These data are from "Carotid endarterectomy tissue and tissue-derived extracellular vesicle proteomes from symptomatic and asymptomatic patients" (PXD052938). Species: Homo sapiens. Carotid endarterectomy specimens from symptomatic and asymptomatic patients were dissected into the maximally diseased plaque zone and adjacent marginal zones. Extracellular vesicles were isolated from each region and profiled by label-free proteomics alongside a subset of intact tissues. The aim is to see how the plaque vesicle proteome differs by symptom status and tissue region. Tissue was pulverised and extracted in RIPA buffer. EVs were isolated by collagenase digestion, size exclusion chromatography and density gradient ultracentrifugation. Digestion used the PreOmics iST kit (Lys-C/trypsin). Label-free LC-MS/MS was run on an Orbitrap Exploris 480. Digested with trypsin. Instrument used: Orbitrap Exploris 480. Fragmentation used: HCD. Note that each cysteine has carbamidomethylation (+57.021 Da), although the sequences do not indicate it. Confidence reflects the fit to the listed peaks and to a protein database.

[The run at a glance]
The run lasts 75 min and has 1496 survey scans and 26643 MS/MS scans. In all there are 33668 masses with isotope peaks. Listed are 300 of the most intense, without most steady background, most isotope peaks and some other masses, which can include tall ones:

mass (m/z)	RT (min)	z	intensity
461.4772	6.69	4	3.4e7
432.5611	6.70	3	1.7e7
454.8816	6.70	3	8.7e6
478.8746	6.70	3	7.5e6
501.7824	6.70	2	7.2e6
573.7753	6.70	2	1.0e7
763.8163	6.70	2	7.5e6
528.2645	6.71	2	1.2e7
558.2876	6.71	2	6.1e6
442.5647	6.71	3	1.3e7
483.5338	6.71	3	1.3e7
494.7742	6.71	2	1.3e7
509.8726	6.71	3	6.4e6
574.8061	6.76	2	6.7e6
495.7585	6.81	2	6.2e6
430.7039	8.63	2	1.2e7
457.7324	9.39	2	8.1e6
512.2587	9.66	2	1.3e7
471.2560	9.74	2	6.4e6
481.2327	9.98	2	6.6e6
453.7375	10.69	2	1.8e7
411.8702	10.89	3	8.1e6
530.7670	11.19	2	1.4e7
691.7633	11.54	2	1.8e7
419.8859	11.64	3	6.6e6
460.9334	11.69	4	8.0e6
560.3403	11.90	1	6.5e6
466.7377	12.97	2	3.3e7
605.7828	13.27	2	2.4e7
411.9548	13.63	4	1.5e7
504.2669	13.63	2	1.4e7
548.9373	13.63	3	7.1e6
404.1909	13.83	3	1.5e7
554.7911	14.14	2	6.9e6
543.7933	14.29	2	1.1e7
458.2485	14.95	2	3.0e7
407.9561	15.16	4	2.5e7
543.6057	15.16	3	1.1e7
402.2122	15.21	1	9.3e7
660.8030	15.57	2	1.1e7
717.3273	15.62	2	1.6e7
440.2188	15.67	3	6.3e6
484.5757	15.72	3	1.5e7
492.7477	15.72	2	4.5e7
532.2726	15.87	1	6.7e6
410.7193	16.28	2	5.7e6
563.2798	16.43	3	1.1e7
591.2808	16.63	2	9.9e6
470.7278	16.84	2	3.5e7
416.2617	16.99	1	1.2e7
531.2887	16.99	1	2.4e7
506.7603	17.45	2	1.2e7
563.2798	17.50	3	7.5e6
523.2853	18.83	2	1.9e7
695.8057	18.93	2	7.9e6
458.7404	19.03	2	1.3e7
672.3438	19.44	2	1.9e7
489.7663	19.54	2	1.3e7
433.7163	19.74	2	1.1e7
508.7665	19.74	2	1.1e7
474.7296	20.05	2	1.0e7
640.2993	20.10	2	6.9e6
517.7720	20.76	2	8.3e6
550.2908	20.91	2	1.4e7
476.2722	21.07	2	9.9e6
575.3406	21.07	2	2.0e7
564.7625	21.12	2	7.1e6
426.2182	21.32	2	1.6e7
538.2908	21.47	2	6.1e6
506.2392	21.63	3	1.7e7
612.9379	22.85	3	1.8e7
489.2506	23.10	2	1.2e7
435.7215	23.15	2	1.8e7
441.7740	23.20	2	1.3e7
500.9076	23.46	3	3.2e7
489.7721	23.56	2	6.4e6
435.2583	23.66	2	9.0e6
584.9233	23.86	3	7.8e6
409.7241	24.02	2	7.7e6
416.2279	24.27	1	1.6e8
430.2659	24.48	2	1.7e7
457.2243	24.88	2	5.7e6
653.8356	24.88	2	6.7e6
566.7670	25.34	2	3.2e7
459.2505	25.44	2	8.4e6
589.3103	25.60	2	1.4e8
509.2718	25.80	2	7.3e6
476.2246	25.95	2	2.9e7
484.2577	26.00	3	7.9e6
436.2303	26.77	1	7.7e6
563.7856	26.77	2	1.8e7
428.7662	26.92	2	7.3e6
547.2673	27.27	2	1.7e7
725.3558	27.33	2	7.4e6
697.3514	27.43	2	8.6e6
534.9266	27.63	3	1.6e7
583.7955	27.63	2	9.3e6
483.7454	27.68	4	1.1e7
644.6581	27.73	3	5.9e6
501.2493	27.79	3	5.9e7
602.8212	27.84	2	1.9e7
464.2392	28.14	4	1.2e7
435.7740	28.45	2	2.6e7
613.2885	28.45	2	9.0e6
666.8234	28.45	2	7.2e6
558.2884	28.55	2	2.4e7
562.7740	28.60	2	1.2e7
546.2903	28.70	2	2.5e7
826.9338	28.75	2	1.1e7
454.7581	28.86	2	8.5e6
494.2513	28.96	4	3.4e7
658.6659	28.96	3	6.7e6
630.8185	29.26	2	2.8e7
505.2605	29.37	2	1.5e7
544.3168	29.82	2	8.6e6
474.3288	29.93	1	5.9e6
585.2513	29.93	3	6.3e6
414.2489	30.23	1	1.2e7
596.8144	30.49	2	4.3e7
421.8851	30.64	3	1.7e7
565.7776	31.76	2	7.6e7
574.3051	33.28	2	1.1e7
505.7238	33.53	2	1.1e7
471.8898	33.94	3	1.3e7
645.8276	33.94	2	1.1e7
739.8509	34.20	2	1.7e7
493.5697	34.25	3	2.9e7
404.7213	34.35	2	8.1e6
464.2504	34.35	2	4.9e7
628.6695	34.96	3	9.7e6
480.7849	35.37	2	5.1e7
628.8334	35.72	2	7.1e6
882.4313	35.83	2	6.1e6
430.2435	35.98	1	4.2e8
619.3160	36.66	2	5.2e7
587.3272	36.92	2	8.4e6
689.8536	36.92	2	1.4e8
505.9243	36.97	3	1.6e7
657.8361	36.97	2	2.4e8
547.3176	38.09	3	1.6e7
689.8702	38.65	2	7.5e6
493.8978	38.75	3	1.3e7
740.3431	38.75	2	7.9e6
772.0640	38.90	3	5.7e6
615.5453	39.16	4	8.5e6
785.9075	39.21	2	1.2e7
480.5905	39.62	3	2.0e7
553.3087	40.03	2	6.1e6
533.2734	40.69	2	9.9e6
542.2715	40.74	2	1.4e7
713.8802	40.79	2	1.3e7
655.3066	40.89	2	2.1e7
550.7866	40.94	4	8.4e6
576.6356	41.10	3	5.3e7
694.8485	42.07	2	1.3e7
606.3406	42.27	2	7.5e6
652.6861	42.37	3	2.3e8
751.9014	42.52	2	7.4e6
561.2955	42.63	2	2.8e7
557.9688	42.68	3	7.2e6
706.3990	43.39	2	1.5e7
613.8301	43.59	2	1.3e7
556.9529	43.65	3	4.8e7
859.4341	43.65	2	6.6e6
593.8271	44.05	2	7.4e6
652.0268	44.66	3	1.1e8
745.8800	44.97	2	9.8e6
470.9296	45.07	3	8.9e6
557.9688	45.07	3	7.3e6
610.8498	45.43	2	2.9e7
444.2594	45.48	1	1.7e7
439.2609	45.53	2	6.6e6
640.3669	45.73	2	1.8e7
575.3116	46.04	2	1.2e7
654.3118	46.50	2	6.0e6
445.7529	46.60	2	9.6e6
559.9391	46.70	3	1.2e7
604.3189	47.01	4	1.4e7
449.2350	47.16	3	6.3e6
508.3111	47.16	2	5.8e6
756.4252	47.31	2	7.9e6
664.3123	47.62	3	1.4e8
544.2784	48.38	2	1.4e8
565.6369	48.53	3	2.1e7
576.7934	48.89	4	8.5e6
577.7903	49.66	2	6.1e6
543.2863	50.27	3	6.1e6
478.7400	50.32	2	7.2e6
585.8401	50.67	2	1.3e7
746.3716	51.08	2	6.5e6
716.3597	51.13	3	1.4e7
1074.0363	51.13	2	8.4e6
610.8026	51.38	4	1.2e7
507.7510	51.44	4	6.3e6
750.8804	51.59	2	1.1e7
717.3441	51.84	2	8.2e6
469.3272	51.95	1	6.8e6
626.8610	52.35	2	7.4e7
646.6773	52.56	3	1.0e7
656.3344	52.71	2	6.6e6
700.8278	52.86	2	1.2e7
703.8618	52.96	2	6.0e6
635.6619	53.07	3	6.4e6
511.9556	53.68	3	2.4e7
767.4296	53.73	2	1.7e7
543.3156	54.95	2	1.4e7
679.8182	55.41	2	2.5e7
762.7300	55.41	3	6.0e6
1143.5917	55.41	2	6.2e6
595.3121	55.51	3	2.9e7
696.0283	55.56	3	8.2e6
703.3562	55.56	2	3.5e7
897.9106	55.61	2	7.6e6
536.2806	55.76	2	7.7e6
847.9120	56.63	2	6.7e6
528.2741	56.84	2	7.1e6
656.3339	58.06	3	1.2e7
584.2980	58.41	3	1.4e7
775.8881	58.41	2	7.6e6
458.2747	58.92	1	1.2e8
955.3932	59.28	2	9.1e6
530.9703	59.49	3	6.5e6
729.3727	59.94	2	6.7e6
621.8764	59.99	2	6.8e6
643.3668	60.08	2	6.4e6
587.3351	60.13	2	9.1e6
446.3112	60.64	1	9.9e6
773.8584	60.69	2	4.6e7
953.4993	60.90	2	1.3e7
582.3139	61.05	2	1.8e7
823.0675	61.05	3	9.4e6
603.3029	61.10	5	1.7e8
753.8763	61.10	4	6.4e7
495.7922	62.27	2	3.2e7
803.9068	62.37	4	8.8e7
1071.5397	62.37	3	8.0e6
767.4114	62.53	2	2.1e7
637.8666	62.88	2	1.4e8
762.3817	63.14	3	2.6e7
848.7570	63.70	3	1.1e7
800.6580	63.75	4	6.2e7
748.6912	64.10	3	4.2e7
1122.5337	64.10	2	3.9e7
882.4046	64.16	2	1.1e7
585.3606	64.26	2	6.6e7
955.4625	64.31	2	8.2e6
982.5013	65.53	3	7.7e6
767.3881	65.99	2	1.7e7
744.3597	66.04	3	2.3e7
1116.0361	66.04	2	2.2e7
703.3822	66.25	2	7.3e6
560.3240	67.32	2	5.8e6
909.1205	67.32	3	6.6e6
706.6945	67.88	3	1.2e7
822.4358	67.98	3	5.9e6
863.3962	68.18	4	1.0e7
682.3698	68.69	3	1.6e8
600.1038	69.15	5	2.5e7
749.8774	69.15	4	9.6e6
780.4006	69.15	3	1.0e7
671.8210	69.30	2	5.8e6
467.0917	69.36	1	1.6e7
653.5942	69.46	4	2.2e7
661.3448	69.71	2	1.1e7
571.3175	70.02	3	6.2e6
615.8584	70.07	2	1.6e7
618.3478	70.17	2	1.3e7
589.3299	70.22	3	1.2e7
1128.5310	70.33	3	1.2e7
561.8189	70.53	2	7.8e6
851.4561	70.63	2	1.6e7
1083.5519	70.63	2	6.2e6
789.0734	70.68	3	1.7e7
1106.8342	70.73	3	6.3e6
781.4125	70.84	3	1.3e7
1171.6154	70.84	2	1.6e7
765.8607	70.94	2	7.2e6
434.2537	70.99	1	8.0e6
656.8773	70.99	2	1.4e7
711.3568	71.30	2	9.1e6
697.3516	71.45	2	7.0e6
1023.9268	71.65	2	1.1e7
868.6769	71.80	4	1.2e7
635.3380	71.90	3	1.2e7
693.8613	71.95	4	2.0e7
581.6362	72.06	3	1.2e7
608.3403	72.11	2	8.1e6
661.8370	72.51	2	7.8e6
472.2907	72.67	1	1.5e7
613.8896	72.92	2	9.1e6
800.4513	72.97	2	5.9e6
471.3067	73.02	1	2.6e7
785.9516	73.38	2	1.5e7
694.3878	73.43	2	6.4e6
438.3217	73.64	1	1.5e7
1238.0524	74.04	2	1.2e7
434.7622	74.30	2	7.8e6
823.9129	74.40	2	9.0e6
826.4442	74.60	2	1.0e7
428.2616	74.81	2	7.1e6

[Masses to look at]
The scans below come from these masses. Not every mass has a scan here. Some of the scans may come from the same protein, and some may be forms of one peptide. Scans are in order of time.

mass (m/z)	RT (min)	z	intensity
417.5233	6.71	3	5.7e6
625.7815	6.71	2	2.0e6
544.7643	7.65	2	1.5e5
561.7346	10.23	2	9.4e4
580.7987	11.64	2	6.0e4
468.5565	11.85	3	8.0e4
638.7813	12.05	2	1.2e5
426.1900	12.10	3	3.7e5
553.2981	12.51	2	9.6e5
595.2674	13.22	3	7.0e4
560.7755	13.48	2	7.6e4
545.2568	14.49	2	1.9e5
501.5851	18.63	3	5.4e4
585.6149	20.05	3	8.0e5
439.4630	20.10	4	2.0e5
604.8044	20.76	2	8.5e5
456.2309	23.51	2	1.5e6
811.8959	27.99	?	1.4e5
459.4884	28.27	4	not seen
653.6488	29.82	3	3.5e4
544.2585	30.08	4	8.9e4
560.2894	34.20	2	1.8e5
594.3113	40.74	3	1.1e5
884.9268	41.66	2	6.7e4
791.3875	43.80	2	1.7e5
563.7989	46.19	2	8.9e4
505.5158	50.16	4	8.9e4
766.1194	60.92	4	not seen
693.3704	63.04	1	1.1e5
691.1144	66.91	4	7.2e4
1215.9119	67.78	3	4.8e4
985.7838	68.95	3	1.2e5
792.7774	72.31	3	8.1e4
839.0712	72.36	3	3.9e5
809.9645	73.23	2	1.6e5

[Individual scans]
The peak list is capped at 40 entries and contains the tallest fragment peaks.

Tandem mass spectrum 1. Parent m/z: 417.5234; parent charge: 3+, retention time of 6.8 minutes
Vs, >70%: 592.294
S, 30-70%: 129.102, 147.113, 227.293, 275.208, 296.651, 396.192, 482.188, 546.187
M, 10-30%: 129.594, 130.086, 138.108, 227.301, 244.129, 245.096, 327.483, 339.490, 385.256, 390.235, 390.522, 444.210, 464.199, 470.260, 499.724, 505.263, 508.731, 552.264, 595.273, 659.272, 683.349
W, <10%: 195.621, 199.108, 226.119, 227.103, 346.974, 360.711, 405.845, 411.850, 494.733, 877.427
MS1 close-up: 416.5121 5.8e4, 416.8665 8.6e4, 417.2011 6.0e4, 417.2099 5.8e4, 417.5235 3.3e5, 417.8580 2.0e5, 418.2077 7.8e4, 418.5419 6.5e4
Peptide matches:
#1 M[Oxidation]PEDGLSDDKK | almost certain
Ions assigned: 147.113 -> y1; 275.208 -> y2; 138.108 -> y2²⁺; 390.235 -> y3; 195.621 -> y3²⁺; 505.263 -> y4; 592.294 -> y5; 296.651 -> y5²⁺; 877.427 -> y8; 552.264 -> y10²⁺; 245.096 -> b2; 546.187 -> b5; 659.272 -> b6; 129.102 -> y1-H2O; 130.086 -> y1-NH3; 129.594 -> y2-NH3²⁺; 244.129 -> y4-H2O²⁺; 494.733 -> y9-H2O²⁺; 482.188 -> b5-CH4SO; 595.273 -> b6-CH4SO; 396.192 -> p-CH4SO³⁺; 411.850 -> p-NH3³⁺; 199.108 -> internal PE-CO; 227.103 -> internal PE

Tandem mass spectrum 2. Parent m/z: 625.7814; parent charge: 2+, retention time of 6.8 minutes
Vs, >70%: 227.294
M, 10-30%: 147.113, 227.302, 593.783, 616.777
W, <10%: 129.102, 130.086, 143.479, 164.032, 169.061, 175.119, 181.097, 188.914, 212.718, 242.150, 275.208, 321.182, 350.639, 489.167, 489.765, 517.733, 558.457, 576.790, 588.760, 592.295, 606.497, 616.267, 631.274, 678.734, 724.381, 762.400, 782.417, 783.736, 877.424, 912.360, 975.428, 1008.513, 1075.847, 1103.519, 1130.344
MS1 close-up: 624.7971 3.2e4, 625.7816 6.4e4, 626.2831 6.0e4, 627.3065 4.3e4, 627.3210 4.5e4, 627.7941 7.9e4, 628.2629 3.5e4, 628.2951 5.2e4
The same neutral mass as scan 1, at another charge and at about the same time. Recurring here: that scan's y1, y2, y5 and y8.
Peptide matches:
#1 M[Oxidation]PEDGLSDDKK | almost certain
Ions assigned: 147.113 -> y1; 275.208 -> y2; 592.295 -> y5; 762.400 -> y7; 877.424 -> y8; 1103.519 -> y10; 489.167 -> b4; 129.102 -> y1-H2O; 130.086 -> y1-NH3; 181.097 -> b2-CH4SO; 912.360 -> b9-CH4SO; 593.783 -> p-CH4SO²⁺; 616.777 -> p-H2O²⁺

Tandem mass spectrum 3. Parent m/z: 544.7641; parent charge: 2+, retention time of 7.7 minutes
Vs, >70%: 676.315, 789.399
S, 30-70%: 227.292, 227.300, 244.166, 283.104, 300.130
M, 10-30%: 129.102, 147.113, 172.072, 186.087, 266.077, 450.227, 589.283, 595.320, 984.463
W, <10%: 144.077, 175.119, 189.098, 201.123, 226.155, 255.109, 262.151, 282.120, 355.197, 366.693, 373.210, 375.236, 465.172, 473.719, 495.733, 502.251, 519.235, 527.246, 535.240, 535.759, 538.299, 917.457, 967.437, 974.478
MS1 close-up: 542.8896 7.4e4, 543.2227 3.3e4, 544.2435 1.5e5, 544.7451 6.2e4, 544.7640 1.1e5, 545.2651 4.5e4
Peptide matches:
#1 NGQISSEEPK | almost certain
Ions assigned: 147.113 -> y1; 244.166 -> y2; 373.210 -> y3; 502.251 -> y4; 589.283 -> y5; 676.315 -> y6; 789.399 -> y7; 917.457 -> y8; 974.478 -> y9; 172.072 -> b2; 300.130 -> b3; 129.102 -> y1-H2O; 226.155 -> y2-H2O; 355.197 -> y3-H2O; 450.227 -> y8-H2O²⁺; 282.120 -> b3-H2O; 283.104 -> b3-NH3; 144.077 -> a2; 535.759 -> p-H2O²⁺; 186.087 -> internal GQ; 201.123 -> internal IS

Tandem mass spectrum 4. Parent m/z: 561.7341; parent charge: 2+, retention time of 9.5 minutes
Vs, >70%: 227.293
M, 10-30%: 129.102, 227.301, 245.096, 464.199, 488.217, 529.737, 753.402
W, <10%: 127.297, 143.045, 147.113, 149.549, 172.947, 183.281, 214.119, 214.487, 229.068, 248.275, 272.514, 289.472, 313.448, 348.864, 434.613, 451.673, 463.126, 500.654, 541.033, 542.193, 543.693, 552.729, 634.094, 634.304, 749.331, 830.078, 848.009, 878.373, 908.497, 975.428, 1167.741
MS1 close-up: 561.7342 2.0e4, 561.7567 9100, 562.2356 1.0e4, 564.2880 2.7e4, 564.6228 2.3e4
Compared with scan 2, this peptide measures about 128.09 Da lighter. The peaks in common include scan 2's y1. Shifted by that mass: scan 2's y5 to 464.199 (y4 here), y7 to 634.304 (y6 here), y8 to 749.331 (y7 here), y10 to 975.428 (y9 here).
Peptide matches:
#1 M[Oxidation]PEDGLSDDK | almost certain
Ions assigned: 147.113 -> y1; 464.199 -> y4; 634.304 -> y6; 749.331 -> y7; 878.373 -> y8; 975.428 -> y9; 488.217 -> y9²⁺; 245.096 -> b2; 129.102 -> y1-H2O; 529.737 -> p-CH4SO²⁺; 552.729 -> p-H2O²⁺

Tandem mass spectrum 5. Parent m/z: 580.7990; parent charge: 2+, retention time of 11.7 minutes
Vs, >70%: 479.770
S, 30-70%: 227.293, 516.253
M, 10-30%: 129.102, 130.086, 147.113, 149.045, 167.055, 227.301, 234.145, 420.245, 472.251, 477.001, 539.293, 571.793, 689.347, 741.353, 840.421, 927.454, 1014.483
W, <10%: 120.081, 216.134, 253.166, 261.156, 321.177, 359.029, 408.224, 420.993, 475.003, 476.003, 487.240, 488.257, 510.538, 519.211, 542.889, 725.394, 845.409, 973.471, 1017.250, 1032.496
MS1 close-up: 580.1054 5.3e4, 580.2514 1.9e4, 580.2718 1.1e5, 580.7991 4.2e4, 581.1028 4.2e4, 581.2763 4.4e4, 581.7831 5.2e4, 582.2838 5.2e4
Peptide matches:
#1 SDLRPGDVSSK | almost certain
Ions assigned: 147.113 -> y1; 234.145 -> y2; 321.177 -> y3; 420.245 -> y4; 689.347 -> y7; 479.770 -> y9²⁺; 472.251 -> b4; 741.353 -> b7; 840.421 -> b8; 927.454 -> b9; 1014.483 -> b10; 129.102 -> y1-H2O; 130.086 -> y1-NH3; 216.134 -> y2-H2O; 571.793 -> p-H2O²⁺

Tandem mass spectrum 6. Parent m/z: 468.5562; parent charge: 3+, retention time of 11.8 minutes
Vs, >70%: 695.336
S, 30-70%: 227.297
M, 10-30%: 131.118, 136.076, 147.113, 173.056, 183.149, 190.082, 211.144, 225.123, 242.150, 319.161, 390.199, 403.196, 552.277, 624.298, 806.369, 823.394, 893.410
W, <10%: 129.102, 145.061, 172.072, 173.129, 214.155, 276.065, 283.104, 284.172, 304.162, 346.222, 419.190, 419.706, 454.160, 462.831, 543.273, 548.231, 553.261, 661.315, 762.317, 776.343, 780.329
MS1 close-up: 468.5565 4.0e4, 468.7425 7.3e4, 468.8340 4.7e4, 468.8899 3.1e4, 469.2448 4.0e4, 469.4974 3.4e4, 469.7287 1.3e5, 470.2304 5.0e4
Peptide matches:
#1 DGQPLLEDDHHK | almost certain
Ions assigned: 147.113 -> y1; 284.172 -> y2; 780.329 -> y6; 893.410 -> y7; 552.277 -> y9²⁺; 173.056 -> b2; 129.102 -> y1-H2O; 762.317 -> y6-H2O; 543.273 -> y9-H2O²⁺; 283.104 -> b3-H2O; 145.061 -> a2
Likely co-fragmented peptide: LQAAYAGDK (2+, m/z 468.74): 242.150 -> b2; 319.161 -> y3; 390.199 -> y4; 553.261 -> y5; 624.298 -> y6; 695.336 -> y7; 823.394 -> y8

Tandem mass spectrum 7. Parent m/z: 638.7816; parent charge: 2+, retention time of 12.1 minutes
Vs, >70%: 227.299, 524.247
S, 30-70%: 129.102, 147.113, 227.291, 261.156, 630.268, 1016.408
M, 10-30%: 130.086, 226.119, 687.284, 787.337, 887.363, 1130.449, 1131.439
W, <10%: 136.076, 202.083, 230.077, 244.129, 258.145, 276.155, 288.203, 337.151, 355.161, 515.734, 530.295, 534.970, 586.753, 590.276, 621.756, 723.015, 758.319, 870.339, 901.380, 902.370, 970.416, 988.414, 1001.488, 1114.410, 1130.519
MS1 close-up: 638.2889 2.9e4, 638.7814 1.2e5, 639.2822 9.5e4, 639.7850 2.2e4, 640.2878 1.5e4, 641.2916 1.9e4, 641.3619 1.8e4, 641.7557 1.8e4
Peptide matches:
#1 NDWRDAEENK | almost certain
Ions assigned: 147.113 -> y1; 261.156 -> y2; 590.276 -> y5; 524.247 -> y8²⁺; 230.077 -> b2; 687.284 -> b5; 758.319 -> b6; 887.363 -> b7; 1016.408 -> b8; 1130.449 -> b9; 129.102 -> y1-H2O; 130.086 -> y1-NH3; 244.129 -> y2-NH3; 515.734 -> y8-NH3²⁺; 870.339 -> b7-NH3; 202.083 -> a2; 988.414 -> a8; 630.268 -> p-NH3²⁺

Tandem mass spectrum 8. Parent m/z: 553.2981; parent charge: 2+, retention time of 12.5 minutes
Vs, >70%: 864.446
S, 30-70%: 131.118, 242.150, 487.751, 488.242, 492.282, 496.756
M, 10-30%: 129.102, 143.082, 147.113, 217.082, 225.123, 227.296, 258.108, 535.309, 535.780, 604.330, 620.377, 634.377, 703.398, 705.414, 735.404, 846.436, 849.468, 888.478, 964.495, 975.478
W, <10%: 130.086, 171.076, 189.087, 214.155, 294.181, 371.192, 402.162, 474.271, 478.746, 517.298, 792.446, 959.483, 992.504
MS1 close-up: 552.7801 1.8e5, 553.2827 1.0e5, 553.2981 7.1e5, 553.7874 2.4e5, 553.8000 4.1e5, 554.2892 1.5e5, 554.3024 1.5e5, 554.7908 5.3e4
Peptide matches:
#1 LQEDKPTFK | almost certain
Ions assigned: 147.113 -> y1; 294.181 -> y2; 492.282 -> y4; 620.377 -> y5; 735.404 -> y6; 864.446 -> y7; 992.504 -> y8; 496.756 -> y8²⁺; 242.150 -> b2; 371.192 -> b3; 959.483 -> b8; 129.102 -> y1-H2O; 130.086 -> y1-NH3; 474.271 -> y4-H2O; 846.436 -> y7-H2O; 975.478 -> y8-NH3; 487.751 -> y8-H2O²⁺; 488.242 -> y8-NH3²⁺; 225.123 -> b2-NH3; 214.155 -> a2; 258.108 -> internal QE
Likely co-fragmented peptide: TDGQVSGEAIK (2+, m/z 552.78): 217.082 -> b2; 402.162 -> b4; 517.298 -> y5; 604.330 -> y6; 703.398 -> y7; 888.478 -> y9

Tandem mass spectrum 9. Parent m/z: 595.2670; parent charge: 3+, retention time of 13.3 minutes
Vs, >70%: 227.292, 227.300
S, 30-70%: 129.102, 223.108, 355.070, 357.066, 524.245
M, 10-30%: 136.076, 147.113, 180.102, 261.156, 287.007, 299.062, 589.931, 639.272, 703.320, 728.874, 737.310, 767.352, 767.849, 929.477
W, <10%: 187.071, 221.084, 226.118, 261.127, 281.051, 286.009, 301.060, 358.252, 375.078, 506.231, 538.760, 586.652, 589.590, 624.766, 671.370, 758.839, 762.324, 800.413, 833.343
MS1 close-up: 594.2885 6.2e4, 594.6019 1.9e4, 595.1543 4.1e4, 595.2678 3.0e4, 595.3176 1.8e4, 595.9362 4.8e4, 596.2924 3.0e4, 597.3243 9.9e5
Relative to scan 7, this peptide measures about 507.23 Da heavier. Shared peaks include that scan's y1, y2 and y8²⁺. Shifted by that mass: that scan's b2 to 737.310 (b6 here).
Peptide matches:
#1 SYQKN[Deamidated]DWRDAEENK | highly likely
Ions assigned: 147.113 -> y1; 261.156 -> y2; 524.245 -> y8²⁺; 639.272 -> y10²⁺; 703.320 -> y11²⁺; 767.352 -> y12²⁺; 737.310 -> b6; 762.324 -> b12²⁺; 129.102 -> y1-H2O; 758.839 -> y12-NH3²⁺; 624.766 -> b10-NH3²⁺; 223.108 -> a2; 589.590 -> p-NH3³⁺; 136.076 -> immonium Y; 589.931 -> p-NH3³⁺+i; 767.849 -> y12²⁺+i

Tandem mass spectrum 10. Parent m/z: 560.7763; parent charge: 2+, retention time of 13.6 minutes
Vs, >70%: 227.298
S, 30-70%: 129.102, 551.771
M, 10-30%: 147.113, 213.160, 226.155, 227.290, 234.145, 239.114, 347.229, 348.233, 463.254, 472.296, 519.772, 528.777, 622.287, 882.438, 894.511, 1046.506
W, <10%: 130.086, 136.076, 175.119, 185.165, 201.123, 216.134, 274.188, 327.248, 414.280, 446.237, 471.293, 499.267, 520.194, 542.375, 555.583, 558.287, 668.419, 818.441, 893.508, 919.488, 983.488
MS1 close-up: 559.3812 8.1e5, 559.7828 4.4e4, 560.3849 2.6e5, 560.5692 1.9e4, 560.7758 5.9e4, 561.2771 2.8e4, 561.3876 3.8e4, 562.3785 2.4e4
Peptide matches:
#1 HTFLPSGSM[Oxidation]K | highly likely
Ions assigned: 147.113 -> y1; 622.287 -> y6; 882.438 -> y8; 983.488 -> y9; 239.114 -> b2; 499.267 -> b4; 129.102 -> y1-H2O; 130.086 -> y1-NH3; 558.287 -> y6-CH4SO; 818.441 -> y8-CH4SO; 919.488 -> y9-CH4SO; 528.777 -> p-CH4SO²⁺; 551.771 -> p-H2O²⁺

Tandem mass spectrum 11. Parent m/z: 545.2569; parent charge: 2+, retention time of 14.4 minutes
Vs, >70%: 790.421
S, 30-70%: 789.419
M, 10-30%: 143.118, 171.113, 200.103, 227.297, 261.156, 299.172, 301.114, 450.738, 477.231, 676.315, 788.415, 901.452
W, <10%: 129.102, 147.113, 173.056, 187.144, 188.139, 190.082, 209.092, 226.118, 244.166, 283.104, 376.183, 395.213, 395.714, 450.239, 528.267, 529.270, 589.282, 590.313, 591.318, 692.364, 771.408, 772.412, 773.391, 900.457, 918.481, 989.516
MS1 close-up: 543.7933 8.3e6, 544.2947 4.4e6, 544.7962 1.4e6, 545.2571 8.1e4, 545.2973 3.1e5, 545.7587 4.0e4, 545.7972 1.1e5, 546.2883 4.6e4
Against scan 3, the neutral mass is about 0.99 Da heavier. Shared peaks include that scan's y1, y2, y5 and y6. Moved by the same mass: that scan's b2 to 173.056, b3 to 301.114.
Peptide matches:
#1 N[Deamidated]GQISSEEPK | highly likely
Ions assigned: 147.113 -> y1; 244.166 -> y2; 589.282 -> y5; 676.315 -> y6; 173.056 -> b2; 301.114 -> b3; 129.102 -> y1-H2O; 283.104 -> b3-H2O

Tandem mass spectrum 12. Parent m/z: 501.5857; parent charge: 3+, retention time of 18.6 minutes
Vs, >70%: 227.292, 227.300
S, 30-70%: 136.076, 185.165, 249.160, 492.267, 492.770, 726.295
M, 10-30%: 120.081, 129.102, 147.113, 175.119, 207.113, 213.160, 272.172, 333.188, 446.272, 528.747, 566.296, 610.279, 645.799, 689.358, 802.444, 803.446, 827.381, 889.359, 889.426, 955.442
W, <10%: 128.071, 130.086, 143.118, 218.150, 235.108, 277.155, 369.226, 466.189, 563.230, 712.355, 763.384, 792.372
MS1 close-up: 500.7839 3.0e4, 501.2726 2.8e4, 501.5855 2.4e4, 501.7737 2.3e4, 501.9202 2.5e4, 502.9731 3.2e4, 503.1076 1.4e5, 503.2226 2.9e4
Peptide matches:
#1 LVAYTQDGVM[Oxidation]HPR | almost certain
Ions assigned: 175.119 -> y1; 272.172 -> y2; 712.355 -> y6; 827.381 -> y7; 955.442 -> y8; 528.747 -> y9²⁺; 610.279 -> y10²⁺; 645.799 -> y11²⁺; 213.160 -> b2; 492.267 -> y4-CH4SO; 763.384 -> y7-CH4SO; 185.165 -> a2; 136.076 -> immonium Y

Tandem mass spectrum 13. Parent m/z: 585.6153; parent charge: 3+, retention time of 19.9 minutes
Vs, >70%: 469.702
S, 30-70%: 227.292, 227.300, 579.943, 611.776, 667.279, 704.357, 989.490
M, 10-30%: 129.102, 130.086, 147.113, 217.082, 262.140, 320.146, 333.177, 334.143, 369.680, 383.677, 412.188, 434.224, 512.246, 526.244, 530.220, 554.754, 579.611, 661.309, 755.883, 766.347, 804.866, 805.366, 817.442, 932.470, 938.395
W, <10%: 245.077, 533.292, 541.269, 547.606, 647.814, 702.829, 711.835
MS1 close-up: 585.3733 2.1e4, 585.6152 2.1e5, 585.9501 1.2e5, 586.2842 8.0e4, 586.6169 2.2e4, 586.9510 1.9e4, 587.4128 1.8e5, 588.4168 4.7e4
Peptide matches:
#1 DEERHVGDLGNVTADK | almost certain
Ions assigned: 147.113 -> y1; 262.140 -> y2; 333.177 -> y3; 434.224 -> y4; 533.292 -> y5; 704.357 -> y7; 817.442 -> y8; 932.470 -> y9; 989.490 -> y10; 755.883 -> y14²⁺; 245.077 -> b2; 530.220 -> b4; 667.279 -> b5; 334.143 -> b5²⁺; 766.347 -> b6; 383.677 -> b6²⁺; 412.188 -> b7²⁺; 938.395 -> b8; 469.702 -> b8²⁺; 526.244 -> b9²⁺; 554.754 -> b10²⁺; 611.776 -> b11²⁺; 661.309 -> b12²⁺; 711.835 -> b13²⁺; 804.866 -> b15²⁺; 129.102 -> y1-H2O; 130.086 -> y1-NH3; 805.366 -> b7-H2O; 702.829 -> b13-H2O²⁺; 217.082 -> a2; 579.611 -> p-H2O³⁺; 579.943 -> p-NH3³⁺

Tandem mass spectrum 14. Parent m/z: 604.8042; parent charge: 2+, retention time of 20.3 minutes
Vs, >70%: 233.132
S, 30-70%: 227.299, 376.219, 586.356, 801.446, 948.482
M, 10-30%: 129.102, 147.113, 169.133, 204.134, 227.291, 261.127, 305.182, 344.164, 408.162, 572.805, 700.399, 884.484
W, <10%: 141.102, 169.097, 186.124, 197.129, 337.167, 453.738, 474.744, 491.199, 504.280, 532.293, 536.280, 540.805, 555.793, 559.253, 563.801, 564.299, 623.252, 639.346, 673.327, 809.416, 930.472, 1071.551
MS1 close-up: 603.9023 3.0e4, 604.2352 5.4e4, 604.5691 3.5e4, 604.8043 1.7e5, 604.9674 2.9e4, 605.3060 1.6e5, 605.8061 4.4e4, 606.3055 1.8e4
Peptide matches:
#1 M[Oxidation]IM[Oxidation]TNPIATGK | almost certain
Ions assigned: 147.113 -> y1; 204.134 -> y2; 305.182 -> y3; 376.219 -> y4; 586.356 -> y6; 700.399 -> y7; 801.446 -> y8; 948.482 -> y9; 474.744 -> y9²⁺; 261.127 -> b2; 408.162 -> b3; 623.252 -> b5; 129.102 -> y1-H2O; 186.124 -> y2-H2O; 884.484 -> y9-CH4SO; 930.472 -> y9-H2O; 197.129 -> b2-CH4SO; 344.164 -> b3-CH4SO; 491.199 -> b4-H2O; 559.253 -> b5-CH4SO; 233.132 -> a2; 572.805 -> p-CH4SO²⁺

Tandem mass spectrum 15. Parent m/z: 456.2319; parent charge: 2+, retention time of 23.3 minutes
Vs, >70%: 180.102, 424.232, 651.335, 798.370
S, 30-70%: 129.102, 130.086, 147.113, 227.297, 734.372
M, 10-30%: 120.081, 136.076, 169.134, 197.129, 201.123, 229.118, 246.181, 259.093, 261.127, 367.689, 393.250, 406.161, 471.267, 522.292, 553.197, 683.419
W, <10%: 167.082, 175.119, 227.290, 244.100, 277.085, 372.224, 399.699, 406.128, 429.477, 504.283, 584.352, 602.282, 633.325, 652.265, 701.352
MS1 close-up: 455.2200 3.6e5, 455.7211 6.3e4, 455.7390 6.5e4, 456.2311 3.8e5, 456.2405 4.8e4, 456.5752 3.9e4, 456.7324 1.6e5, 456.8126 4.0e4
Peptide matches:
#1 LM[Oxidation]EEFVK | almost certain
Ions assigned: 147.113 -> y1; 246.181 -> y2; 393.250 -> y3; 522.292 -> y4; 651.335 -> y5; 798.370 -> y6; 261.127 -> b2; 129.102 -> y1-H2O; 130.086 -> y1-NH3; 504.283 -> y4-H2O; 633.325 -> y5-H2O; 734.372 -> y6-CH4SO; 197.129 -> b2-CH4SO; 602.282 -> b5-CH4SO; 701.352 -> b6-CH4SO; 424.232 -> p-CH4SO²⁺; 259.093 -> internal EE; 277.085 -> internal M[Oxidation]E; 406.128 -> internal M[Oxidation]EE; 406.161 -> internal EEF; 553.197 -> internal M[Oxidation]EEF; 120.081 -> immonium F

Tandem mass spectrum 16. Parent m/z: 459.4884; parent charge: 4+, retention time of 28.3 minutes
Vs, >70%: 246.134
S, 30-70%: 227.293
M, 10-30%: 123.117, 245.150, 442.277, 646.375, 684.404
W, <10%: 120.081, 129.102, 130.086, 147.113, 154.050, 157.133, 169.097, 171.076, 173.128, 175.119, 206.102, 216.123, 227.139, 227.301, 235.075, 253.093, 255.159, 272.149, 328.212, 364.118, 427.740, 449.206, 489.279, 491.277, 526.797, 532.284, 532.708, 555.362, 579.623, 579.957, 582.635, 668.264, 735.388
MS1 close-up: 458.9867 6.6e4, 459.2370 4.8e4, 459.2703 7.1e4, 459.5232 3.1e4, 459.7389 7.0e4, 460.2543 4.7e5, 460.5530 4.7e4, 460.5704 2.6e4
Peptide matches:
#1 SDDHVNIAANGHTLQIK at M+2 | highly likely
Ions assigned: 147.113 -> y1; 491.277 -> y9²⁺; 526.797 -> y10²⁺; 582.635 -> y16³⁺; 668.264 -> b6; 129.102 -> y1-H2O; 130.086 -> y1-NH3

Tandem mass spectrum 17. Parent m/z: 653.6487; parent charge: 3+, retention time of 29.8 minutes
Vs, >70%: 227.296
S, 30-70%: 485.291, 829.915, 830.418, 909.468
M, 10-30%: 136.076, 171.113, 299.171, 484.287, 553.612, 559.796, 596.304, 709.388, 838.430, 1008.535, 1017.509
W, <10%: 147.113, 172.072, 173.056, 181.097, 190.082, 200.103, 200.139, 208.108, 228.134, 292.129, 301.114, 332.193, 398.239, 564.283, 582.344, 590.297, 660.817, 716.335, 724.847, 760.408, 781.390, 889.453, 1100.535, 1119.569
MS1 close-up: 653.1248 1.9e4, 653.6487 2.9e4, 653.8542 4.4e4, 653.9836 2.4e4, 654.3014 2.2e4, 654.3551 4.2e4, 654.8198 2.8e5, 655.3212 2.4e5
Peptide matches:
#1 DGQPLQEDEAHHIISGGR | highly likely
Ions assigned: 660.817 -> y12²⁺; 724.847 -> y13²⁺; 781.390 -> y14²⁺; 829.915 -> y15²⁺; 553.612 -> y15³⁺; 173.056 -> b2; 301.114 -> b3; 716.335 -> y13-NH3²⁺; 830.418 -> y15²⁺+i
Likely co-fragmented peptide: VAQVAEITYGQK (2+, m/z 653.85): 147.113 -> y1; 171.113 -> b2; 299.171 -> b3; 332.193 -> y3; 398.239 -> b4; 596.304 -> y5; 709.388 -> y6; 838.430 -> y7; 909.468 -> y8; 1008.535 -> y9

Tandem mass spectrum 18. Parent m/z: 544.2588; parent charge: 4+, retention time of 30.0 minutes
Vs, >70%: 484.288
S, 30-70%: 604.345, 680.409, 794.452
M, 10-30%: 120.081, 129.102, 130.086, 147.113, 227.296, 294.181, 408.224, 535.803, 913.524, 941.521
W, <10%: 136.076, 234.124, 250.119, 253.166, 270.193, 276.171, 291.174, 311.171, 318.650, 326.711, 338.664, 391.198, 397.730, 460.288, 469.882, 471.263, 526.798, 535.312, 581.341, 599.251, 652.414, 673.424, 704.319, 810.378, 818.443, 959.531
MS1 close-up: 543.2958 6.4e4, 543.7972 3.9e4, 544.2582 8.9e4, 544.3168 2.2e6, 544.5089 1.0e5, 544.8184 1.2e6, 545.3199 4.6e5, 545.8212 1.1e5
Peptide matches: unidentified

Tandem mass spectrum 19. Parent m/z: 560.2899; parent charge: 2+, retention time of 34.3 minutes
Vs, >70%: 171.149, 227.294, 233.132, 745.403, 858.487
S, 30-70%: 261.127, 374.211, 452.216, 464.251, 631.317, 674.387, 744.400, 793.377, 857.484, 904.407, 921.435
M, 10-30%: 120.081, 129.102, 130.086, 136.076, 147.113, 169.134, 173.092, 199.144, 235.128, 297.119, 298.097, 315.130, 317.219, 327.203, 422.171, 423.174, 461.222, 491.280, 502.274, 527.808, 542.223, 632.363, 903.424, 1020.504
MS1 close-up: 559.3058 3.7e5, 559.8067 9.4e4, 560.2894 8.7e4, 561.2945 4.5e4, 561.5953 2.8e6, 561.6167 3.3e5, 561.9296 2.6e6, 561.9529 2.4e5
Peptide matches:
#1 VTNMEVALDK | about even
#2 VLNKEEMEK | less likely
The fragments do not clearly separate these candidates.
Ions assigned (best match): 147.113 -> y1; 1020.504 -> y9; 129.102 -> y1-H2O; 130.086 -> y1-NH3
Likely co-fragmented peptide: M[Oxidation]ILLEVNNR (2+, m/z 559.30): 261.127 -> b2; 374.211 -> b3; 502.274 -> y4; 631.317 -> y5; 744.400 -> y6; 857.484 -> y7

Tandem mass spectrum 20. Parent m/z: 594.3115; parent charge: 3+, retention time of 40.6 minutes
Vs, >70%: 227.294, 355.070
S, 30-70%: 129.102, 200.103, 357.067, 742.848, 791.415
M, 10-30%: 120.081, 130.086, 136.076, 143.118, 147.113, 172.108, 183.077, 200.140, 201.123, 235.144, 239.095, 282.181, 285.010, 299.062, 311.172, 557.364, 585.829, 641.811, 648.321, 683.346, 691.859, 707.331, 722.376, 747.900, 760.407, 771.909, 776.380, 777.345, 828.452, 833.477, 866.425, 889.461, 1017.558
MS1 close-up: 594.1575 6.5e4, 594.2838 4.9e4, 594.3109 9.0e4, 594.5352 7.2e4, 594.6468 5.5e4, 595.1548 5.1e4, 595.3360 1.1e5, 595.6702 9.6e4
Peptide matches:
#1 AQSLQEAAHQELNTLK | about even
Ions assigned: 147.113 -> y1; 747.900 -> y13²⁺; 791.415 -> y14²⁺; 200.103 -> b2; 129.102 -> y1-H2O; 130.086 -> y1-NH3; 828.452 -> y7-NH3; 183.077 -> b2-NH3; 172.108 -> a2

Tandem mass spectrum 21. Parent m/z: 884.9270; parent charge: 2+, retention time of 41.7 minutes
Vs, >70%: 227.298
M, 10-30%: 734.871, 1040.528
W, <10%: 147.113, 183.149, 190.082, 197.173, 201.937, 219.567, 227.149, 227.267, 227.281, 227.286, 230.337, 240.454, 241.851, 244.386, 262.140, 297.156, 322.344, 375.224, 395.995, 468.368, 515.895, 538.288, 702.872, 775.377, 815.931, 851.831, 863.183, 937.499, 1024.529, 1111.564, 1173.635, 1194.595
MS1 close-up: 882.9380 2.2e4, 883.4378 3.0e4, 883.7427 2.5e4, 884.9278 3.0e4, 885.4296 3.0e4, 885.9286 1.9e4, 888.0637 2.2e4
Peptide matches:
#1 DGQPIM[Oxidation]SSSQALYIDK | almost certain
Ions assigned: 147.113 -> y1; 262.140 -> y2; 375.224 -> y3; 538.288 -> y4; 937.499 -> y8; 1024.529 -> y9; 1111.564 -> y10; 734.871 -> y13²⁺; 1194.595 -> y11-CH4SO; 702.872 -> y13-CH4SO²⁺

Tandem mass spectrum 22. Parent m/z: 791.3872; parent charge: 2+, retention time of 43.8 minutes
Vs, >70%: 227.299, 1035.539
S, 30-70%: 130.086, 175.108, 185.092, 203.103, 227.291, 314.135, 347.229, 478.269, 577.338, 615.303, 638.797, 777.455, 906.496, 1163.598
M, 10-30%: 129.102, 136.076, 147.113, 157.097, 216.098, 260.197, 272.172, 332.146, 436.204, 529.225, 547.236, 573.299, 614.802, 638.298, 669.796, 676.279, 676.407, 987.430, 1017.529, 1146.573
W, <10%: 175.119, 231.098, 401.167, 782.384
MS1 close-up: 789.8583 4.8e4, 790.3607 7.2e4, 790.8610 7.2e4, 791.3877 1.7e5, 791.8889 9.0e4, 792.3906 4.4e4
Peptide matches:
#1 TTESQEETVVMSLK | almost certain
Ions assigned: 147.113 -> y1; 260.197 -> y2; 347.229 -> y3; 478.269 -> y4; 577.338 -> y5; 676.407 -> y6; 777.455 -> y7; 906.496 -> y8; 1035.539 -> y9; 1163.598 -> y10; 203.103 -> b2; 332.146 -> b3; 547.236 -> b5; 676.279 -> b6; 129.102 -> y1-H2O; 130.086 -> y1-NH3; 1017.529 -> y9-H2O; 1146.573 -> y10-NH3; 573.299 -> y10-H2O²⁺; 185.092 -> b2-H2O; 314.135 -> b3-H2O; 401.167 -> b4-H2O; 529.225 -> b5-H2O; 987.430 -> b9-H2O; 175.108 -> a2; 782.384 -> p-H2O²⁺; 216.098 -> internal SQ; 231.098 -> internal TE

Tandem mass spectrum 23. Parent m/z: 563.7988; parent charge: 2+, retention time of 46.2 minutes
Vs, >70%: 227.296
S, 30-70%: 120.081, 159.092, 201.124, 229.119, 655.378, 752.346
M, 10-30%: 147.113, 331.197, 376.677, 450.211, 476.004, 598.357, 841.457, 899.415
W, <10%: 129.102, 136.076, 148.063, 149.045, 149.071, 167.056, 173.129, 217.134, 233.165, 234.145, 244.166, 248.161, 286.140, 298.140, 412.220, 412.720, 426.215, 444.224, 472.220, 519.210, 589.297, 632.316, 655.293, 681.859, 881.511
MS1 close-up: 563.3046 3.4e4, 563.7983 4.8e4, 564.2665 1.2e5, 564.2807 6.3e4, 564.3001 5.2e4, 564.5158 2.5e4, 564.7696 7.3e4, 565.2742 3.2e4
Peptide matches:
#1 GDLWGPGLSPK | almost certain
Ions assigned: 147.113 -> y1; 244.166 -> y2; 331.197 -> y3; 598.357 -> y6; 655.378 -> y7; 841.457 -> y8; 286.140 -> b3; 472.220 -> b4; 129.102 -> y1-H2O; 412.720 -> y8-NH3²⁺; 444.224 -> a4; 159.092 -> immonium W

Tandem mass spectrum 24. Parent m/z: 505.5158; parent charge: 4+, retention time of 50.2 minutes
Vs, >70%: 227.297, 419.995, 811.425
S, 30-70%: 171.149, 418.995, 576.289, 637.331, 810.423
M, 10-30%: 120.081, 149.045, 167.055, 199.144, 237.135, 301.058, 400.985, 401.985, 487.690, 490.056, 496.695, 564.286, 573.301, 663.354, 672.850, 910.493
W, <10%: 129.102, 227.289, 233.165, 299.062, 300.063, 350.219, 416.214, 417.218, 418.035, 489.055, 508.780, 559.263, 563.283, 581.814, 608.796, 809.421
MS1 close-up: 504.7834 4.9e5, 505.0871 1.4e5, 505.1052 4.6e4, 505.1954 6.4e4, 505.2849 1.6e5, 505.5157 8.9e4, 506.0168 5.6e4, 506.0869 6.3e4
Peptide matches:
#1 VHLLSTDHLEQAVNTWR | highly likely
Ions assigned: 576.289 -> y4; 237.135 -> b2; 350.219 -> b3; 508.780 -> b9²⁺; 573.301 -> b10²⁺; 637.331 -> b11²⁺; 672.850 -> b12²⁺; 559.263 -> y4-NH3

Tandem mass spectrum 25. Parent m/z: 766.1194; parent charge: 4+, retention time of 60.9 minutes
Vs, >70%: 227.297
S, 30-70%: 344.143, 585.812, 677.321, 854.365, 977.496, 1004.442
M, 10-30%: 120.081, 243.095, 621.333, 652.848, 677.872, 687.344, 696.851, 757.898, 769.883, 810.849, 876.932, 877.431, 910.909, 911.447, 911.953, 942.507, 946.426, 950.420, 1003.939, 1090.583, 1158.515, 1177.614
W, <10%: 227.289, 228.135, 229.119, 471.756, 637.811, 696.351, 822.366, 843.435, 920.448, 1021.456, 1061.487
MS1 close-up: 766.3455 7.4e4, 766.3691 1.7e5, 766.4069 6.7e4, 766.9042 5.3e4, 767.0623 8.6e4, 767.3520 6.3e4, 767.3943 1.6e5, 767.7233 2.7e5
Peptide matches:
#1 KHEFLTSVLDALSTDM[Oxidation]VHAASDPSSSSGR | highly likely
Ions assigned: 677.321 -> y7; 950.420 -> y10; 1021.456 -> y11; 1158.515 -> y12; 810.849 -> y16²⁺; 854.365 -> y17²⁺; 910.909 -> y18²⁺; 946.426 -> y19²⁺; 1003.939 -> y20²⁺; 843.435 -> b7; 942.507 -> b8; 471.756 -> b8²⁺; 585.812 -> b10²⁺; 621.333 -> b11²⁺; 677.872 -> b12²⁺; 822.366 -> y17-CH4SO²⁺; 229.119 -> internal LD; 120.081 -> immonium F; 1004.442 -> y20²⁺+i

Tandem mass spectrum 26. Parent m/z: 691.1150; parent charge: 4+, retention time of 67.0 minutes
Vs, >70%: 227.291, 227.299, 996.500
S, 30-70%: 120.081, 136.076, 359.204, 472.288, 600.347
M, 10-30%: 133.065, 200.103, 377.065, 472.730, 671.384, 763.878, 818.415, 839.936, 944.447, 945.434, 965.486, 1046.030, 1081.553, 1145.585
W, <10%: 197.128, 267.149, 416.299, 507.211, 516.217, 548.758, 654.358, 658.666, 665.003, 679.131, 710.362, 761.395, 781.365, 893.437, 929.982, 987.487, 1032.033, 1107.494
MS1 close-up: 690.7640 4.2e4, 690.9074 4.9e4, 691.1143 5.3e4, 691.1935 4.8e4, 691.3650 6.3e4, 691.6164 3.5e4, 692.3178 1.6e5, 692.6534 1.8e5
Peptide matches:
#1 LDLERETIELVHTEPTDVAQLPSR | highly likely
Ions assigned: 359.204 -> y3; 472.288 -> y4; 600.347 -> y5; 671.384 -> y6; 839.936 -> b14²⁺; 996.500 -> b17²⁺; 1046.030 -> b18²⁺; 1081.553 -> b19²⁺; 1145.585 -> b20²⁺; 654.358 -> y6-NH3; 929.982 -> b16-H2O²⁺; 987.487 -> b17-H2O²⁺

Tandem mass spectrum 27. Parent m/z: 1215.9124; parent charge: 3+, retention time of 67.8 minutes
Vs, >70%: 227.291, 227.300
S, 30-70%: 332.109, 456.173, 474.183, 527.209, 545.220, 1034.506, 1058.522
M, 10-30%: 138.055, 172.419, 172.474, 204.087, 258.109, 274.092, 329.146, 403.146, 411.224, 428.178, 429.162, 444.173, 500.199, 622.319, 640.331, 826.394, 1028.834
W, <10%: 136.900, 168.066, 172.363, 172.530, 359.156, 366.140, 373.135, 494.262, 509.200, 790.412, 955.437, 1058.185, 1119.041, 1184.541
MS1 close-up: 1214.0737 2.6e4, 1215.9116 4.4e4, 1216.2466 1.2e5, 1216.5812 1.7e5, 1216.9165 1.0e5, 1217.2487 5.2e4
Peptide matches:
#1 TDDAAAPALETQPQGDEEDIASRYPTLWTEQVK | highly likely
Ions assigned: 790.412 -> y6; 1119.041 -> y19²⁺; 332.109 -> b3; 403.146 -> b4; 474.183 -> b5; 545.220 -> b6; 826.394 -> b9; 955.437 -> b10; 1184.541 -> b12; 494.262 -> y8-NH3²⁺; 456.173 -> b5-H2O; 527.209 -> b6-H2O; 258.109 -> internal DAA; 329.146 -> internal DAAA; 359.156 -> internal ETQ; 373.135 -> internal DDAA; 411.224 -> internal PALE; 640.331 -> internal PALETQ

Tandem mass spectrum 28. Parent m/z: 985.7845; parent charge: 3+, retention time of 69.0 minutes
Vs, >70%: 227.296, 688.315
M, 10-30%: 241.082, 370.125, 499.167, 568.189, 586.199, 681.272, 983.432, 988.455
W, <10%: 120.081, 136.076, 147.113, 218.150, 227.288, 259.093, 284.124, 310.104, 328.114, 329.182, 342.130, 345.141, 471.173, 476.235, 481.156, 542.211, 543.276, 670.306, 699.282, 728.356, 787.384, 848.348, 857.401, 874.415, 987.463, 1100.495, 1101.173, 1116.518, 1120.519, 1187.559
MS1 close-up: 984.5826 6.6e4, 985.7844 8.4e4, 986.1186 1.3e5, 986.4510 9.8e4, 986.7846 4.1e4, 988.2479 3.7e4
Peptide matches:
#1 [Gln->pyro-Glu]-QEEESLGQVTDQVEVNAQNSVPDEEAK | almost certain
Ions assigned: 147.113 -> y1; 218.150 -> y2; 476.235 -> y4; 688.315 -> y6; 787.384 -> y7; 874.415 -> y8; 988.455 -> y9; 1116.518 -> y10; 1187.559 -> y11; 241.082 -> b2; 370.125 -> b3; 499.167 -> b4; 586.199 -> b5; 699.282 -> b6; 983.432 -> b9; 329.182 -> y3-H2O; 670.306 -> y6-H2O; 1120.519 -> y21-NH3²⁺; 481.156 -> b4-H2O; 568.189 -> b5-H2O; 681.272 -> b6-H2O; 342.130 -> a3; 471.173 -> a4; 259.093 -> internal EE; 345.141 -> internal TDQ; 542.211 -> internal PDEEA

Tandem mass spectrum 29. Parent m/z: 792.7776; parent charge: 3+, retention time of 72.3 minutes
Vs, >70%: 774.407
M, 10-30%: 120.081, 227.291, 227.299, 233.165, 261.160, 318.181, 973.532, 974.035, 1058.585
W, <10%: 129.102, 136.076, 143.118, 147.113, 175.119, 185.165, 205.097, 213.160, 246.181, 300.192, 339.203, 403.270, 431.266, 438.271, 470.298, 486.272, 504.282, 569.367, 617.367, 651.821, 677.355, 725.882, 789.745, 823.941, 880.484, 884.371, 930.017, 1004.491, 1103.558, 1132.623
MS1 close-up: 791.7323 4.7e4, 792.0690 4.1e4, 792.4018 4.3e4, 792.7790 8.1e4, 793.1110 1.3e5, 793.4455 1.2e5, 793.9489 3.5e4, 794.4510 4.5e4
Peptide matches:
#1 IFGLSVLVPPHIVGENTLEDVK | almost certain
Ions assigned: 147.113 -> y1; 246.181 -> y2; 1004.491 -> y9; 1103.558 -> y10; 677.355 -> y12²⁺; 725.882 -> y13²⁺; 774.407 -> y14²⁺; 823.941 -> y15²⁺; 880.484 -> y16²⁺; 930.017 -> y17²⁺; 973.532 -> y18²⁺; 1058.585 -> y20²⁺; 261.160 -> b2; 318.181 -> b3; 431.266 -> b4; 617.367 -> b6; 129.102 -> y1-H2O; 233.165 -> a2; 403.270 -> a4; 185.165 -> internal VL-CO; 205.097 -> internal FG; 213.160 -> internal VL; 300.192 -> internal LSV; 120.081 -> immonium F; 974.035 -> y18²⁺+i

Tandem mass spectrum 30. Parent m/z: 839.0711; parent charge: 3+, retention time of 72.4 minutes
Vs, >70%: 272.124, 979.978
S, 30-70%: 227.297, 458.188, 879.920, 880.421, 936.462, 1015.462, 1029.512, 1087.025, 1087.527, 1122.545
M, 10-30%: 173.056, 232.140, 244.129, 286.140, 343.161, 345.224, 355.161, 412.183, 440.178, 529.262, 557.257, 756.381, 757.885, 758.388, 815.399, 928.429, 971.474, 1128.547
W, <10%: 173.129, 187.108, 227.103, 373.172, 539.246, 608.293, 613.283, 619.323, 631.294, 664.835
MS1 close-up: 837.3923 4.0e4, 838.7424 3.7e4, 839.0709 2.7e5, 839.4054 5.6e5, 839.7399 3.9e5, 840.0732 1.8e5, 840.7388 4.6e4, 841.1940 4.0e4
Peptide matches: none found

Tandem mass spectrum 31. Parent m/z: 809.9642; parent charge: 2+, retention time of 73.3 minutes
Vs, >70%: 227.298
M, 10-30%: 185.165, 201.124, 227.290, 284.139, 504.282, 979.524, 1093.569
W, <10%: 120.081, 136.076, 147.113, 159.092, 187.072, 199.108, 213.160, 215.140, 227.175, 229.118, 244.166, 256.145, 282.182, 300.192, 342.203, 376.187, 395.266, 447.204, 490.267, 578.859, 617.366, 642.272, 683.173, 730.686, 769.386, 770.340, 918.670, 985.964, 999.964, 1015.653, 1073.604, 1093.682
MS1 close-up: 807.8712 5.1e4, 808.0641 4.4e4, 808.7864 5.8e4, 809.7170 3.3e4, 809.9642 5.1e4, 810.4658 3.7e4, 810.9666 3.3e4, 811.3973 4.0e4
Peptide matches:
#1 IVSILNPIYWTTAK | highly likely
Ions assigned: 147.113 -> y1; 769.386 -> y6; 979.524 -> y8; 490.267 -> y8²⁺; 1093.569 -> y9; 213.160 -> b2; 300.192 -> b3; 201.124 -> y2-NH3; 282.182 -> b3-H2O; 395.266 -> b4-H2O; 185.165 -> a2; 136.076 -> immonium Y; 159.092 -> immonium W

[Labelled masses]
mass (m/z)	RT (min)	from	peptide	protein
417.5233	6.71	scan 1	M[Oxidation]PEDGLSDDKK	CALD1
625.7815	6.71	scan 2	M[Oxidation]PEDGLSDDKK	CALD1
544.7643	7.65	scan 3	NGQISSEEPK	CALD1
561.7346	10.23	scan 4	M[Oxidation]PEDGLSDDK	CALD1
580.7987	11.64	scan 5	SDLRPGDVSSK	CALD1
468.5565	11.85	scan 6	DGQPLLEDDHHK	HMCN1
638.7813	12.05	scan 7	NDWRDAEENK	CALD1
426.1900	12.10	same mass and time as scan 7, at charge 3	NDWRDAEENK	CALD1
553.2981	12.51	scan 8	LQEDKPTFK	CALD1
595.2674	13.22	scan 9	SYQKN[Deamidated]DWRDAEENK	CALD1
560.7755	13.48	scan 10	HTFLPSGSM[Oxidation]K	HMCN1
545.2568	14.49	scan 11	N[Deamidated]GQISSEEPK	CALD1
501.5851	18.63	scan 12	LVAYTQDGVM[Oxidation]HPR	HMCN1
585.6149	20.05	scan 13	DEERHVGDLGNVTADK	SOD1
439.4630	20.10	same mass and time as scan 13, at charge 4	DEERHVGDLGNVTADK	SOD1
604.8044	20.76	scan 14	M[Oxidation]IM[Oxidation]TNPIATGK	LMCD1
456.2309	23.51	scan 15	LM[Oxidation]EEFVK	LMCD1
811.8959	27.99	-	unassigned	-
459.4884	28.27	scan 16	SDDHVNIAANGHTLQIK at M+2	HMCN1
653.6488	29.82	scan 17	DGQPLQEDEAHHIISGGR	HMCN1
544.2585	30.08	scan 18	unassigned	-
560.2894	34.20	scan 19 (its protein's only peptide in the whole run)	VTNMEVALDK (uncertain)	CCDC158, if the peptide is right (rests on one peptide)
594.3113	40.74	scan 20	AQSLQEAAHQELNTLK (uncertain)	FYCO1, if the peptide is right
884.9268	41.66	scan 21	DGQPIM[Oxidation]SSSQALYIDK	HMCN1
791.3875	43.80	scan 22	TTESQEETVVMSLK	CALD1
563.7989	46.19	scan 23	GDLWGPGLSPK	HMCN1
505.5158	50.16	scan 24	VHLLSTDHLEQAVNTWR	HMCN1
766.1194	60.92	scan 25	KHEFLTSVLDALSTDM[Oxidation]VHAASDPSSSSGR	SMOC2
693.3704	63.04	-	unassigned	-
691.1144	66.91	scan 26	LDLERETIELVHTEPTDVAQLPSR	TWF2
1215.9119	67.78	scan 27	TDDAAAPALETQPQGDEEDIASRYPTLWTEQVK	SMOC2
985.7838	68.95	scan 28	[Gln->pyro-Glu]-QEEESLGQVTDQVEVNAQNSVPDEEAK	CALD1
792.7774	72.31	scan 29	IFGLSVLVPPHIVGENTLEDVK	HMCN1
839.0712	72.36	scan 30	unassigned	-
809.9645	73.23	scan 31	IVSILNPIYWTTAK	HMCN1

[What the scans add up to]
- Scans 1, 2, 3, 4, 5, 7, 8, 9, 11, 22 and 28: 9 peptides of Caldesmon (CALD1, Q05682). These scans cover residues 54-80, 171-184, 216-239, 451-459, 622-632 and 765-775 of its 793 residues.
- Scans 6, 10, 12, 16, 17, 21, 23, 24, 29 and 31: 10 peptides of Hemicentin-1 (HMCN1, Q96RW7). These scans cover residues 221-237, 1127-1136, 1584-1599, 2469-2490, 2516-2533, 2672-2682, 2717-2733, 2909-2920, 4926-4939 and 5554-5566 of its 5635 residues.
- Scans 14 and 15: 2 peptides of LIM and cysteine-rich domains protein 1 (LMCD1, Q9NZU5). These scans cover residues 99-109 and 181-187 of its 365 residues.
- Scans 25 and 27: 2 peptides of SPARC-related modular calcium-binding protein 2 (SMOC2, Q9H3U7). These scans cover residues 170-202 and 309-337 of its 446 residues.